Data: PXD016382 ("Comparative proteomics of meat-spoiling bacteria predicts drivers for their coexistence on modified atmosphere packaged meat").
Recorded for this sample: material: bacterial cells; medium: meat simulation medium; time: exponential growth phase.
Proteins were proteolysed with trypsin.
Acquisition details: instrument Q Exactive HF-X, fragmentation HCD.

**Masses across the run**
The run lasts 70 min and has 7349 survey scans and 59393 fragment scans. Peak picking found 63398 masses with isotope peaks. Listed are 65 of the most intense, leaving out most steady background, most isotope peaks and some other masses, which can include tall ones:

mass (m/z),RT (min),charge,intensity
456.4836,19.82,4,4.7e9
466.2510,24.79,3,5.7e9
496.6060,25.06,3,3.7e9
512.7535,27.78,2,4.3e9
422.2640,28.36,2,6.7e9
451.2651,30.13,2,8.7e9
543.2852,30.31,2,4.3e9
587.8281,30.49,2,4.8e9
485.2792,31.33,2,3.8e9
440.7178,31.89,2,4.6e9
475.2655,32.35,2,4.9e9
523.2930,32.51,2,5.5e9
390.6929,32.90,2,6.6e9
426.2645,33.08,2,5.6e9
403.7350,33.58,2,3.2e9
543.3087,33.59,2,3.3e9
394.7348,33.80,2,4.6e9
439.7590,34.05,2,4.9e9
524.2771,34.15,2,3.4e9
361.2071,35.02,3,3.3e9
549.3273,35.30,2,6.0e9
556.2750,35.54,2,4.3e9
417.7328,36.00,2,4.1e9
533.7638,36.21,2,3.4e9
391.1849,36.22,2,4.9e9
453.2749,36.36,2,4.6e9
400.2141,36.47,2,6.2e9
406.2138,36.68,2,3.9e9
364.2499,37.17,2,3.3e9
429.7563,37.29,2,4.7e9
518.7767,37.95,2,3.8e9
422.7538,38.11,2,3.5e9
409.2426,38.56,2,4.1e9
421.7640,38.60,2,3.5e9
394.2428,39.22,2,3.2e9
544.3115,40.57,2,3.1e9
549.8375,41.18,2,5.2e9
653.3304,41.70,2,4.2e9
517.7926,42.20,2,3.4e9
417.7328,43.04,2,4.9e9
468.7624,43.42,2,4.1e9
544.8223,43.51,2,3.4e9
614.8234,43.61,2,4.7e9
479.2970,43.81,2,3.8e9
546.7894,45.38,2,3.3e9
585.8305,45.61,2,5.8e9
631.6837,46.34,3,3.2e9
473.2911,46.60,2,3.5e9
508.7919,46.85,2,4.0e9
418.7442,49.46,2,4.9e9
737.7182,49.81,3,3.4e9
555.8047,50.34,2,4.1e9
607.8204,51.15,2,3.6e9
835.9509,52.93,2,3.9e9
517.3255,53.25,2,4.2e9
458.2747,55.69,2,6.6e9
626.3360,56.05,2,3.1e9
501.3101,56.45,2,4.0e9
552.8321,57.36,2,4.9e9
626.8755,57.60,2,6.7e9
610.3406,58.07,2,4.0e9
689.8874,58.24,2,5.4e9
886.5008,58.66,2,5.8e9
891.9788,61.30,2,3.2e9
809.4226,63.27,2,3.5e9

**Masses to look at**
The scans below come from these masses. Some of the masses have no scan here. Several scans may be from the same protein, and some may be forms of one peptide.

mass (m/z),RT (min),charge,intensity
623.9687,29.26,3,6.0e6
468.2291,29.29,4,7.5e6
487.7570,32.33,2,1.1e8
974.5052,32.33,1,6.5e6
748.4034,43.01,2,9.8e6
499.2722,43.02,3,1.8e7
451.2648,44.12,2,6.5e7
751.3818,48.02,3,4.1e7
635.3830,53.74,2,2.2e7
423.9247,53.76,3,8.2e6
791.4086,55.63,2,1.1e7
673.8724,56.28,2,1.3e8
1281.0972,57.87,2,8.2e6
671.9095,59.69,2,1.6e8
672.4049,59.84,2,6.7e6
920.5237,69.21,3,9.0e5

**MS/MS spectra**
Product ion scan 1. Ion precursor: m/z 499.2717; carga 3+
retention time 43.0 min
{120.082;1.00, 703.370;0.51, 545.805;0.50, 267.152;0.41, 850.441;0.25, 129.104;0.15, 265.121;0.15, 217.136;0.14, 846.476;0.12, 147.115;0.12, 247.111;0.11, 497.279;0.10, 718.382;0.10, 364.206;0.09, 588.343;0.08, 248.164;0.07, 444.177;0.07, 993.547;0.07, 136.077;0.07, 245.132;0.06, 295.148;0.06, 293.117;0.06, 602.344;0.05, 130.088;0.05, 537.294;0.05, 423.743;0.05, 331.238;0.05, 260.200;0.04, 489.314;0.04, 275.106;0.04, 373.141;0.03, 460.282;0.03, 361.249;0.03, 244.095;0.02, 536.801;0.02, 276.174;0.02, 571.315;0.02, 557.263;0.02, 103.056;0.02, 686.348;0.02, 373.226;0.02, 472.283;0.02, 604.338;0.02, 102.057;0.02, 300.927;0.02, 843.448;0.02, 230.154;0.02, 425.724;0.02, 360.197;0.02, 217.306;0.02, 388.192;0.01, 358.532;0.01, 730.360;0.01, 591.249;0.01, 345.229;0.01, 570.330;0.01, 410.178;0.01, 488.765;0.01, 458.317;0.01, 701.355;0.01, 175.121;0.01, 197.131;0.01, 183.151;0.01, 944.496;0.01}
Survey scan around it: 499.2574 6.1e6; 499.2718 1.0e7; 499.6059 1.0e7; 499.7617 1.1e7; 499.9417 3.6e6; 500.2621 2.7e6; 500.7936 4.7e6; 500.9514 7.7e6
Suggested sequence: EYLPFKNDQLTK
How sure: high
Matched peaks:
a1 102.057
immonium F 120.082
y1-H2O 129.104
y1-NH3 130.088
immonium Y 136.077
y1 147.115
internal-PF-CO 217.136
y2-H2O 230.154
internal-DQ 244.095
internal-PF 245.132
y2 248.164
a2 265.121
b2-H2O 275.106
internal-FK 276.174
b2 293.117
y3 361.249
y9 3+ 364.206
internal-PFK 373.226
b3-H2O 388.192
y7 2+ 423.743
y4-NH3 472.283
y8-NH3 2+ 488.765
y4 489.314
y8 2+ 497.279
y9-H2O 2+ 536.801
y9-NH3 2+ 537.294
y9 2+ 545.805
y10 2+ 602.344
y5 604.338
y6-NH3 701.355
y6 718.382
internal-PFKNDQ 730.360
y7 846.476
y8 993.547
Another precursor seems to contribute: FFDQEALK, 2+, precursor 499.26. Ions: y2 260.200, b2 295.148, y3 331.238, b3 410.178, y4 460.282, y5 588.343, y6 703.370, y7 850.441

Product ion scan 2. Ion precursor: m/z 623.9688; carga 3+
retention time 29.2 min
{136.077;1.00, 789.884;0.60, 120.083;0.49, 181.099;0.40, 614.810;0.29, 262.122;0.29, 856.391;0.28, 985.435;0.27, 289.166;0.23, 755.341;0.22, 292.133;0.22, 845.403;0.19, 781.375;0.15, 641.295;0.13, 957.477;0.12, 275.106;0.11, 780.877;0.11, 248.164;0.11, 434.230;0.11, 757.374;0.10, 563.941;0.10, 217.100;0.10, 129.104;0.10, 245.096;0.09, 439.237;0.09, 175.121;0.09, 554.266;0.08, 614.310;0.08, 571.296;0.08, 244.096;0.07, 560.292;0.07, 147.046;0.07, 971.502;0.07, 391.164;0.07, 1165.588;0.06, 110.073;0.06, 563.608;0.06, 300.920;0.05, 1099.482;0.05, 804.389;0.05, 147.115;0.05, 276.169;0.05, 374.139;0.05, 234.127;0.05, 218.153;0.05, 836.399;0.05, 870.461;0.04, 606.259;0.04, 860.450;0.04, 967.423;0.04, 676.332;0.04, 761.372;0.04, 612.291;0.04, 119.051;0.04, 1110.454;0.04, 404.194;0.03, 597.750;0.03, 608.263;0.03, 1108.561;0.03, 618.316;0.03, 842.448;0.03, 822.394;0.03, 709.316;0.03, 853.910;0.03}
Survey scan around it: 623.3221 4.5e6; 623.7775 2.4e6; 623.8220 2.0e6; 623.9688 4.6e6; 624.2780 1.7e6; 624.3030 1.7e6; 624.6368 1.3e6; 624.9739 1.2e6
Suggested sequence: YQGGNNAGHTIWHGETK
How sure: high
Matched peaks:
immonium H 110.073
y1-H2O 129.104
immonium Y 136.077
y1 147.115
y2 248.164
b2-NH3 275.106
b2 292.133
y4 434.230
y5-NH3 554.266
y5 571.296
b12-H2O 2+ 641.295
y6 757.374
y14 2+ 761.372
y15-H2O 2+ 780.877
y15-NH3 2+ 781.375
y15 2+ 789.884
y16-NH3 2+ 845.403
y16 2+ 853.910
y7 870.461
y8 971.502
y9 1108.561
y10 1165.588
Another precursor seems to contribute: FNETNSDYTR, 2+, precursor 623.78. Ions: y1 175.121, b2 262.122, y2 276.169, b3 391.164, y3 439.237, b5 606.259, y6 755.341, y7 856.391, y8 985.435, y9 1099.482

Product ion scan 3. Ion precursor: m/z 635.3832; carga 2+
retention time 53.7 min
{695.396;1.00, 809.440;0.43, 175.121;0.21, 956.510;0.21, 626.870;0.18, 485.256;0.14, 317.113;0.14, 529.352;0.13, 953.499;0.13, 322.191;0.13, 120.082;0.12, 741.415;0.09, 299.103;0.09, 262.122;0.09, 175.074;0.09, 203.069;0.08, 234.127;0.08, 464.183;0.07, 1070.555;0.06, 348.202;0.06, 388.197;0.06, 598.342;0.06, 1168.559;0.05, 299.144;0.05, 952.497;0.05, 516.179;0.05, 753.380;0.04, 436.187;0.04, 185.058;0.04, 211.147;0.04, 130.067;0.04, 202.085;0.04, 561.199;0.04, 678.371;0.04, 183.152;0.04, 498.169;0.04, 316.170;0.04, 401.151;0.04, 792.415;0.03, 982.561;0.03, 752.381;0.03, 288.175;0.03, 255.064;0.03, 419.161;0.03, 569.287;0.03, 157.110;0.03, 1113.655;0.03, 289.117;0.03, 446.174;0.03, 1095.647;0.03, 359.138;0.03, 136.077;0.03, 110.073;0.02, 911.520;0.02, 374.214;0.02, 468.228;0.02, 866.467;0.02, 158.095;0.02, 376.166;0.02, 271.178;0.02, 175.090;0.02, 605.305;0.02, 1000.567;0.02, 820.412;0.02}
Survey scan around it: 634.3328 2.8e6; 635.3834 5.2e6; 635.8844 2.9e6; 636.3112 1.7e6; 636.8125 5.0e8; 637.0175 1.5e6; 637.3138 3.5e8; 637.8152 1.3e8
Suggested sequence: RIGWLDAVALR
How sure: high
Matched peaks:
y1-H2O 157.110
y1-NH3 158.095
y1 175.121
y2-NH3 271.178
y5 529.352
precursor-NH3 2+ 626.870
b6 741.415
b8 911.520
b9 982.561
y9 1000.567
b10 1095.647
y10 1113.655

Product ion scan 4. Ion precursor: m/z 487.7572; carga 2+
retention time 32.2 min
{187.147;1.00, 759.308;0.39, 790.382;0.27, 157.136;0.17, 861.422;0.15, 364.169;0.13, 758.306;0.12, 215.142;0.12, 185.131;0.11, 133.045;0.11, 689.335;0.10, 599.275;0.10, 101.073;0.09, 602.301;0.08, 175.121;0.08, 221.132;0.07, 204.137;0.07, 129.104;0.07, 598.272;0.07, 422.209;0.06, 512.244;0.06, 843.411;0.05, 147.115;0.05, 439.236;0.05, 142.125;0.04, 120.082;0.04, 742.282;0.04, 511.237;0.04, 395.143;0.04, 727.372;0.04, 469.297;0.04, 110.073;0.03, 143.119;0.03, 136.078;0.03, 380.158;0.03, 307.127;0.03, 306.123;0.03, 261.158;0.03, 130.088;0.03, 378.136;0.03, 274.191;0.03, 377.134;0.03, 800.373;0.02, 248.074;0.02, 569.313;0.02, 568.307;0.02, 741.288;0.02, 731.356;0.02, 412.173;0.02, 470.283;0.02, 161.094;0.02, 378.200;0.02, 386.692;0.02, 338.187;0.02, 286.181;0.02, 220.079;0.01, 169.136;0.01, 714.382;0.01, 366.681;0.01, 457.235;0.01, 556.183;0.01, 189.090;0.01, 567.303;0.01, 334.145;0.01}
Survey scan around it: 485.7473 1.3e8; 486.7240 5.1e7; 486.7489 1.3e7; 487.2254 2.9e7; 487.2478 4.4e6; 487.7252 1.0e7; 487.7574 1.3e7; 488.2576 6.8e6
Suggested sequence: IATSYTYR
How sure: high
Matched peaks:
immonium Y 136.078
a2 157.136
y1 175.121
b2 185.131
b3 286.181
y2 338.187
y6-H2O 2+ 386.692
y3-NH3 422.209
y3 439.236
y4 602.301
y5 689.335
y6 790.382
y7-H2O 843.411
y7 861.422

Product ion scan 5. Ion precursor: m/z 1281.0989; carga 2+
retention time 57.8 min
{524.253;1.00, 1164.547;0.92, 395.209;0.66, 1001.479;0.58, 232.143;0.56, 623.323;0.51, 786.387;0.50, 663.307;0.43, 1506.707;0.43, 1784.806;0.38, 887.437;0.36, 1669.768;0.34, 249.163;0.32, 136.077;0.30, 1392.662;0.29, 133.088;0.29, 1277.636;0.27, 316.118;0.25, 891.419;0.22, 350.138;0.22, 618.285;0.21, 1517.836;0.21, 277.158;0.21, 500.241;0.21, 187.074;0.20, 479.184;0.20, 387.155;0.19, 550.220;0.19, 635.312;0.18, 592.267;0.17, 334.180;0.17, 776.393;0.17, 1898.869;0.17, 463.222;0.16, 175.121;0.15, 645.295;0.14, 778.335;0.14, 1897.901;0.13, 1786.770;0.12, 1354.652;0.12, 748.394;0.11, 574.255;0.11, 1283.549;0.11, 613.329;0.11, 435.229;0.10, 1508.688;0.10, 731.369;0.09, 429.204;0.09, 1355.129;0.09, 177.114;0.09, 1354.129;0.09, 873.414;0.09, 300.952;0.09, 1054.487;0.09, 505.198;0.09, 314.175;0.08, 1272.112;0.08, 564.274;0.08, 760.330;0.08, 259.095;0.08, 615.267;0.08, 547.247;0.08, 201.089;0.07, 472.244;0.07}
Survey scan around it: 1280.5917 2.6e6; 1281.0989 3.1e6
Suggested sequence: LYGEEALDYNDIYNTYVEYGR isolated at M+1
How sure: high
Matched peaks:
immonium Y 136.077
y1 175.121
internal-GE 187.074
internal-EA 201.089
y2 232.143
a2 249.163
internal-EE 259.095
b2 277.158
internal-EAL 314.175
internal-GEE 316.118
b3 334.180
internal-YGE 350.138
internal-GEEA 387.155
y3 395.209
internal-EALD 429.204
a4 435.229
b4 463.222
internal-YGEE 479.184
y4 524.253
a5 564.274
b5-H2O 574.255
b5 592.267
y5 623.323
a6 635.312
b6-H2O 645.295
b6 663.307
a7 748.394
b7 776.393
y6 786.387
b8-H2O 873.414
y7 887.437
b8 891.419
y8 1001.479
b9 1054.487
y9 1164.547
y10 1277.636
b11 1283.549
y11 1392.662
y12 1506.707
y13 1669.768
y14 1784.806

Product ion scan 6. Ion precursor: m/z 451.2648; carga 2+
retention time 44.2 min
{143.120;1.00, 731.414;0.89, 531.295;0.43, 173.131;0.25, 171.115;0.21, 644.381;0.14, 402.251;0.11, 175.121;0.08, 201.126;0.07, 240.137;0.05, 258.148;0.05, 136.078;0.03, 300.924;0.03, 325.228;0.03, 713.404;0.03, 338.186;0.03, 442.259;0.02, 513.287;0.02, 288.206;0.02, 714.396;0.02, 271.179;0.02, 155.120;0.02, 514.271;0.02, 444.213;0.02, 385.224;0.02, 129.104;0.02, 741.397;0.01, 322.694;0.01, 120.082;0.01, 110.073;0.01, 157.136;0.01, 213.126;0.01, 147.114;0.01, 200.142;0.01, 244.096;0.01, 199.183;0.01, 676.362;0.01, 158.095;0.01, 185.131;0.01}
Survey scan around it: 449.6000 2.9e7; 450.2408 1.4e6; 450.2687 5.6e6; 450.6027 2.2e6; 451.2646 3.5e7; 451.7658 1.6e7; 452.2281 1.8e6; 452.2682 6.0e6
Suggested sequence: GISIENLR
How sure: fairly high
Matched peaks:
a2 143.120
y1-NH3 158.095
b2 171.115
internal-IS-CO 173.131
y1 175.121
internal-IS 201.126
b3-H2O 240.137
internal-EN 244.096
b3 258.148
y2-NH3 271.179
y2 288.206
y5 2+ 322.694
y3-NH3 385.224
y3 402.251
precursor-H2O 2+ 442.259
internal-SIEN 444.213
y4-H2O 513.287
y4-NH3 514.271
y4 531.295
y5 644.381
y6-H2O 713.404
y6 731.414

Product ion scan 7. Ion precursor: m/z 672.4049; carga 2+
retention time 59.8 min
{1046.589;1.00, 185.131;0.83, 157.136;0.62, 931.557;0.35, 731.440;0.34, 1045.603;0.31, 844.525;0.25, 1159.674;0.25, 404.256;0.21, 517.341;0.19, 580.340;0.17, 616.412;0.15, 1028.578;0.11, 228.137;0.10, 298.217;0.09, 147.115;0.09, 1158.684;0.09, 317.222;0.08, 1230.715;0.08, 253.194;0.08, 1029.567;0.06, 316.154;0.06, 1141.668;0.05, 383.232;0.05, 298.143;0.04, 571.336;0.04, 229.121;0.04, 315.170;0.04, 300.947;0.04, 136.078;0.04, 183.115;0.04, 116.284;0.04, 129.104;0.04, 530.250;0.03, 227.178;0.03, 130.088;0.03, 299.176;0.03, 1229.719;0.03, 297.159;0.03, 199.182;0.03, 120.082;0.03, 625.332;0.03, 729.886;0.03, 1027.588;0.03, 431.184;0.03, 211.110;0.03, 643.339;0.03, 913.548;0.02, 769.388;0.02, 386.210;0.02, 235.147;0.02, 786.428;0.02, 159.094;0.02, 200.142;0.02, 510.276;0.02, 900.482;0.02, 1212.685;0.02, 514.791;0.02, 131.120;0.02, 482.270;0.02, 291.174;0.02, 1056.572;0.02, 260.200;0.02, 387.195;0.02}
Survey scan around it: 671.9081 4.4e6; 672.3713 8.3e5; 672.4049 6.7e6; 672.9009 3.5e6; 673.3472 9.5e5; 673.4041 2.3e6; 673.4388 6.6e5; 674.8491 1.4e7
Suggested sequence: LAIN[Deamidated]SLDVLSGLK
How sure: high
Matched peaks:
y1-H2O 129.104
y1-NH3 130.088
y1 147.115
a2 157.136
b2 185.131
internal-IN[Deamidated] 229.121
y2 260.200
internal-IN[Deamidated]S-H2O 298.143
b3 298.217
internal-IN[Deamidated]S 316.154
y3 317.222
internal-AIN[Deamidated]S 387.195
y4 404.256
internal-N[Deamidated]SLD 431.184
b5-H2O 482.270
y10-H2O 2+ 514.791
y5 517.341
y11-H2O 2+ 571.336
y11 2+ 580.340
y6 616.412
y7 731.440
y8 844.525
y9-H2O 913.548
y9 931.557
b10 1027.588
y10-H2O 1028.578
y10-NH3 1029.567
y10 1046.589
y11-H2O 1141.668
y11 1159.674
y12 1230.715

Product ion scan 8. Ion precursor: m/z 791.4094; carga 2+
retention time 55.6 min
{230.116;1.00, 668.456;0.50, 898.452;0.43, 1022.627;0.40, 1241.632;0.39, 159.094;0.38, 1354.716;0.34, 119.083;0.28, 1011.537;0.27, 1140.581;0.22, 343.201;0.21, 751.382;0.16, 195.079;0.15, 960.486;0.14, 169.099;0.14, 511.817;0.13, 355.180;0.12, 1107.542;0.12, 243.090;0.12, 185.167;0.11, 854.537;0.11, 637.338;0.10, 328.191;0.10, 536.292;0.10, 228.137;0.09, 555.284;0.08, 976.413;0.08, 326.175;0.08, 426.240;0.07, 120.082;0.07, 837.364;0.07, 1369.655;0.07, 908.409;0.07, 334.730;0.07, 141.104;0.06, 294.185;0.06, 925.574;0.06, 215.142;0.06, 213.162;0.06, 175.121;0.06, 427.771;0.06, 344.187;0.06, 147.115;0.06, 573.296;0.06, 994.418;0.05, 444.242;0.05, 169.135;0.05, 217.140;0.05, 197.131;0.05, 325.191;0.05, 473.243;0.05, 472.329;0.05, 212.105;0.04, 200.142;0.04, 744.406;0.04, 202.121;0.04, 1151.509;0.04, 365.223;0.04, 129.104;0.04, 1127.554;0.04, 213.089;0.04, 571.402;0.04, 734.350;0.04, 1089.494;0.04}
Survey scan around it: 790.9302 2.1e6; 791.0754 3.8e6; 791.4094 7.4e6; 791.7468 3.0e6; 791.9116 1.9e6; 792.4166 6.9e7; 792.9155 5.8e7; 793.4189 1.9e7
Suggested sequence: IVDFFSENADAVVR
How sure: fairly high
Matched peaks:
immonium F 120.082
y1 175.121
a2 185.167
b2 213.162
b3 328.191
y7 744.406
y9 960.486
y12 1369.655

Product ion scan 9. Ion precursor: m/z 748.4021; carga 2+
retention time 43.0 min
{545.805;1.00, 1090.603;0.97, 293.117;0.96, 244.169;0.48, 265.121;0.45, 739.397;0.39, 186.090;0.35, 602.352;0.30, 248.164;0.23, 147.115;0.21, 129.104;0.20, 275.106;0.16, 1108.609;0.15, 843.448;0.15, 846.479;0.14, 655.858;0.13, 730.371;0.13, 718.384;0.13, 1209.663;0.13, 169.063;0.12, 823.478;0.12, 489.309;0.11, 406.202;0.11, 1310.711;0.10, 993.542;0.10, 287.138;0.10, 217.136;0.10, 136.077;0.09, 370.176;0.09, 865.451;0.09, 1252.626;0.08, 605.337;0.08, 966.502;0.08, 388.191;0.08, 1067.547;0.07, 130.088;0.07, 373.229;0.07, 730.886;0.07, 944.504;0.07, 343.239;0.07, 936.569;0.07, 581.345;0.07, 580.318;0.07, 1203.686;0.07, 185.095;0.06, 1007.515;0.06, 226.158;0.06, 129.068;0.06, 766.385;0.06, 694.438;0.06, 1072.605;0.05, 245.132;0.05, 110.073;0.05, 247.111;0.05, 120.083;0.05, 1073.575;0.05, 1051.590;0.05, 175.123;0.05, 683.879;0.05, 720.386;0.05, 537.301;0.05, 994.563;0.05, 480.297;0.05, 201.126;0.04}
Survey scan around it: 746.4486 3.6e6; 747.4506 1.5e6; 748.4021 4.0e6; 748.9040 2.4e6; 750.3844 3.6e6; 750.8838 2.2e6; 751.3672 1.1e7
Same neutral mass as scan 1, in a different charge state and at about the same time. The peaks in common include scan 1's y1, y2, y4, y6, y7, y8, y9 2+ and y10 2+.
Suggested sequence: EYLPFKNDQLTK
How sure: high
Matched peaks:
immonium F 120.083
y1-H2O 129.104
y1-NH3 130.088
immonium Y 136.077
y1 147.115
internal-PF-CO 217.136
internal-PF 245.132
y2 248.164
a2 265.121
b2-H2O 275.106
b2 293.117
y3-H2O 343.239
internal-PFK 373.229
b3-H2O 388.191
b3 406.202
y4 489.309
y9 2+ 545.805
y10 2+ 602.352
y11 2+ 683.879
y6 718.384
precursor-H2O 2+ 739.397
y7 846.479
y8 993.542
y9-NH3 1073.575
y9 1090.603
y10 1203.686

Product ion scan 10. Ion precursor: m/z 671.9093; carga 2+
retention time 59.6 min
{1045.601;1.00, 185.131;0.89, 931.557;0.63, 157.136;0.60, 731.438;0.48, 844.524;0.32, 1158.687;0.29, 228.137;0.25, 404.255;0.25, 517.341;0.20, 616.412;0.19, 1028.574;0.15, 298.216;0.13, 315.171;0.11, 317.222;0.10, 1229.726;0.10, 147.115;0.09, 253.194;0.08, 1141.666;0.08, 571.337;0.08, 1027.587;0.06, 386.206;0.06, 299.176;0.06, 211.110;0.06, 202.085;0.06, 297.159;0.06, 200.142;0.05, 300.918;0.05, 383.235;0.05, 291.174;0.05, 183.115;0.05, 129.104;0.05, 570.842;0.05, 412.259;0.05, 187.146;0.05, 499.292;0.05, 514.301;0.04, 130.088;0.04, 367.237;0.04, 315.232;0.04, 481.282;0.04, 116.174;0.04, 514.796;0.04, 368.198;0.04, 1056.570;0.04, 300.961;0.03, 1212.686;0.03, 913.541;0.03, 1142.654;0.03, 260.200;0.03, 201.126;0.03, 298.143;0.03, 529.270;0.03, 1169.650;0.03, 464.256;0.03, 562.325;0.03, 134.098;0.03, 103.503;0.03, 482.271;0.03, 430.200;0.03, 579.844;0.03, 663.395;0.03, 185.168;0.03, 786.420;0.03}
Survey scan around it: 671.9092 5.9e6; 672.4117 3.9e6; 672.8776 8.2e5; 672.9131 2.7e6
Against scan 7, this peptide measures about 0.99 Da lighter. Shared peaks include that scan's y2, y3, y4, y5, y6, y7, y8 and y9. Shifted by that mass, divided by the ion's charge: that scan's y10 to 1045.601, y11 to 1158.687, y11 2+ to 579.844, y12 to 1229.726.
Suggested sequence: LAINSLDVLSGLK
How sure: high
Matched peaks:
y1-H2O 129.104
y1-NH3 130.088
y1 147.115
a2 157.136
internal-SL-H2O 183.115
b2 185.131
internal-IN-CO 200.142
internal-SL 201.126
internal-NS 202.085
internal-IN 228.137
y2 260.200
internal-INS-H2O 297.159
b3 298.216
internal-AIN 299.176
internal-INS 315.171
y3 317.222
internal-AINS 386.206
y4 404.255
b4 412.259
internal-NSLD 430.200
b5-H2O 481.282
b5-NH3 482.271
b5 499.292
y10-H2O 2+ 514.301
y10-NH3 2+ 514.796
y5 517.341
y11-H2O 2+ 570.842
y11-NH3 2+ 571.337
y11 2+ 579.844
y6 616.412
precursor-NH3 2+ 663.395
y7 731.438
y8 844.524
y9-H2O 913.541
y9 931.557
y10-H2O 1027.587
y10-NH3 1028.574
y10 1045.601
y11-NH3 1141.666
y11 1158.687
y12 1229.726

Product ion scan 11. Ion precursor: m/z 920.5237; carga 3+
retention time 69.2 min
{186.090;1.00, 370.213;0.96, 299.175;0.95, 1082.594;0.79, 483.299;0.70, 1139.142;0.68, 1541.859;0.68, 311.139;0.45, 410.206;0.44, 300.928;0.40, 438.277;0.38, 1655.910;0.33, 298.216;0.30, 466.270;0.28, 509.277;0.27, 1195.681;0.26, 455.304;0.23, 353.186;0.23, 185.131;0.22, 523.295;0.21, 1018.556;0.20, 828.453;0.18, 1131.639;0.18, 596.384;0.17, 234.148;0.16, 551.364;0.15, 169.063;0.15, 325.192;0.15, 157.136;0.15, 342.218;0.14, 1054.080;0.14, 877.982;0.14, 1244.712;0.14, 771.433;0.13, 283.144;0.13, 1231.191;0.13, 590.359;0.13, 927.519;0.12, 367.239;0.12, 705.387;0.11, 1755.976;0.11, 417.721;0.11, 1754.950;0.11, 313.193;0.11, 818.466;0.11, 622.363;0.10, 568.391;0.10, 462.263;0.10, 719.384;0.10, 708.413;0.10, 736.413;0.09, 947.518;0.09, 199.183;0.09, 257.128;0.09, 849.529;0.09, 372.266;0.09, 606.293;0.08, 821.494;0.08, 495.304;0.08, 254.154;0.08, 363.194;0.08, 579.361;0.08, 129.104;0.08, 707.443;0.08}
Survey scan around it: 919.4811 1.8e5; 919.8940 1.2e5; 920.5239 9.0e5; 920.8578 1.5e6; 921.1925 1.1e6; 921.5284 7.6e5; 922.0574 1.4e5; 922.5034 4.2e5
Suggested sequence: GQLAILGN[Ammonia-loss]GVVVNPEALLAEIDKVESK
How sure: medium
Matched peaks:
y1-H2O 129.104
internal-LA-CO 157.136
b2-NH3 169.063
internal-LA 185.131
b2 186.090
y2 234.148
internal-LAI 298.216
b3 299.175
internal-GN[Ammonia-loss]GV 311.139
internal-QLA 313.193
a4 342.218
b4-NH3 353.186
y3 363.194
b4 370.213
a5 455.304
y4 462.263
b5-NH3 466.270
b5 483.299
a6 568.391
b6-NH3 579.361
y5 590.359
b6 596.384
y6 705.387
y14 2+ 771.433
y7 818.466
y15 2+ 828.453
y16 2+ 877.982
y17 2+ 927.519
y8 947.518
y9 1018.556
y20 2+ 1054.080
y21 2+ 1082.594
y10 1131.639
y22 2+ 1139.142
y23 2+ 1195.681
y24 2+ 1231.191
y11 1244.712
y14 1541.859
y15 1655.910

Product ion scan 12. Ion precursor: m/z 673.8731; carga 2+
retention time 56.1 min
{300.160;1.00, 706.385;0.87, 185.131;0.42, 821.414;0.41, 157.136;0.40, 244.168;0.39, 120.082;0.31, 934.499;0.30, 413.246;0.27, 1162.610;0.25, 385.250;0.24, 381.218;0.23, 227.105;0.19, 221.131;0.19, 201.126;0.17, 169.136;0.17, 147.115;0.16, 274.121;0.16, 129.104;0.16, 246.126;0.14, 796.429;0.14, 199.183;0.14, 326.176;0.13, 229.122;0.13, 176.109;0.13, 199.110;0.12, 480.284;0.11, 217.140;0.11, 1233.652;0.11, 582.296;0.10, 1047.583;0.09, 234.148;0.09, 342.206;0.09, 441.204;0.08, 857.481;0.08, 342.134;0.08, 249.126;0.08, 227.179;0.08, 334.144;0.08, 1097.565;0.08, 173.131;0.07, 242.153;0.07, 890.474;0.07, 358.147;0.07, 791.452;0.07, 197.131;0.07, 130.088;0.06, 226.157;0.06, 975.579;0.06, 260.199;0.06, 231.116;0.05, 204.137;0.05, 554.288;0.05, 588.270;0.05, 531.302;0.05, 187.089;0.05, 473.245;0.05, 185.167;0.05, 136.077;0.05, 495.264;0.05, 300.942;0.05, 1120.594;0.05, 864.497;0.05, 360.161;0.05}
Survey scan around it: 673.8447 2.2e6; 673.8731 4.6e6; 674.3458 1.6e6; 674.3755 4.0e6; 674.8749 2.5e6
Suggested sequence: IADLIDPEVFSK
How sure: high
Matched peaks:
immonium F 120.082
y1-H2O 129.104
y1-NH3 130.088
y1 147.115
a2 157.136
b2 185.131
internal-PE-CO 199.110
internal-LI-CO 199.183
internal-DL-CO 201.126
internal-PE 227.105
internal-LI 227.179
internal-DL 229.122
y2 234.148
b3 300.160
internal-IDP 326.176
internal-DPE 342.134
internal-DLI 342.206
y3 381.218
a4 385.250
b4 413.246
internal-DPEV 441.204
internal-PEVF 473.245
y4 480.284
y6 706.385
y7 821.414
y8 934.499
y9 1047.583
y10 1162.610
y11 1233.652

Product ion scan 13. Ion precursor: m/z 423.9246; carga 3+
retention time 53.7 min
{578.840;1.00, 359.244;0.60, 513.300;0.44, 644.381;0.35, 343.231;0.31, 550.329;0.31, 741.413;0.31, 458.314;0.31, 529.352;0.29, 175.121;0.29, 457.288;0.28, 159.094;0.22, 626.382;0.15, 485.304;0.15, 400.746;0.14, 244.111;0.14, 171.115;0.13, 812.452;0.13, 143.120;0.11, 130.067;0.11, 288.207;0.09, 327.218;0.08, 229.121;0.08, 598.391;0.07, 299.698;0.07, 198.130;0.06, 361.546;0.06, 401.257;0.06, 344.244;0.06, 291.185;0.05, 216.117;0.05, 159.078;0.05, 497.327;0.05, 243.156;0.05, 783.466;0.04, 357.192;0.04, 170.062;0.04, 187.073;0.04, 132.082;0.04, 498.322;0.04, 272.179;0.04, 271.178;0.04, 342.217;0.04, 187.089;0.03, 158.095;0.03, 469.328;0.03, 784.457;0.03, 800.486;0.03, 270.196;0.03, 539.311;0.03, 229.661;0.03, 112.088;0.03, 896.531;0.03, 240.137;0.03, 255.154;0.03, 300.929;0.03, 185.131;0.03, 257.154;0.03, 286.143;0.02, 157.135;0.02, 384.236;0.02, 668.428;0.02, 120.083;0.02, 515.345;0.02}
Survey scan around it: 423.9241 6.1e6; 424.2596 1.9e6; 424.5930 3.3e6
Same neutral mass as scan 3, at another charge and at about the same time. Shared peaks include scan 3's b6, y1 and y5.
Suggested sequence: RIGWLDAVALR
How sure: high
Matched peaks:
immonium R-NH3 112.088
internal-IG-CO 143.120
internal-AL-CO 157.135
y1-NH3 158.095
internal-DA-CO 159.078
immonium W 159.094
internal-IG 171.115
y1 175.121
internal-AL 185.131
internal-DA 187.073
internal-GW-CO 216.117
internal-LD 229.121
y4 2+ 229.661
internal-GW 244.111
b4 2+ 257.154
b2 270.196
y2-NH3 271.178
internal-DAV 286.143
y2 288.207
b3 327.218
y3-NH3 342.217
y3 359.244
y4 458.314
a4 485.304
b4 513.300
y5 529.352
a5 598.391
b5 626.382
y6 644.381
b6 741.413
a7 784.457
b7 812.452

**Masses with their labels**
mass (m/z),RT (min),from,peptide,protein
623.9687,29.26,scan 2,YQGGNNAGHTIWHGETK,purA
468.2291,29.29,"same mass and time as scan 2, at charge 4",YQGGNNAGHTIWHGETK,purA
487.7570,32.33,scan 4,IATSYTYR,purA
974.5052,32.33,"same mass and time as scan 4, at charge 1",IATSYTYR,purA
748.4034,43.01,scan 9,EYLPFKNDQLTK,purA
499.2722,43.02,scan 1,EYLPFKNDQLTK,purA
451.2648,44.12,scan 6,GISIENLR,purA
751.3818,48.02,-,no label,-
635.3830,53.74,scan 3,RIGWLDAVALR,purA
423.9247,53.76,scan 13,RIGWLDAVALR,purA
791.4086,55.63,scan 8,IVDFFSENADAVVR,purA
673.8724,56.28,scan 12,IADLIDPEVFSK,purA
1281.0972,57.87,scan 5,LYGEEALDYNDIYNTYVEYGR isolated at M+1,purA
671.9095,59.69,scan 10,LAINSLDVLSGLK,purA
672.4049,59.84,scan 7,LAIN[Deamidated]SLDVLSGLK,purA
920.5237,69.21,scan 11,GQLAILGN[Ammonia-loss]GVVVNPEALLAEIDKVESK (uncertain),"purA, if the peptide is right"

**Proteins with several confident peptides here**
- Scans 1, 2, 3, 4, 5, 6, 7, 8, 9, 10, 12 and 13: 9 peptides of Adenylosuccinate synthetase (purA, A0A9Q3XTU7). These scans cover residues 19-49, 90-97, 146-157, 161-193, 304-314, 325-337 and 341-348 of its 427 residues. Scan 11 may belong here too.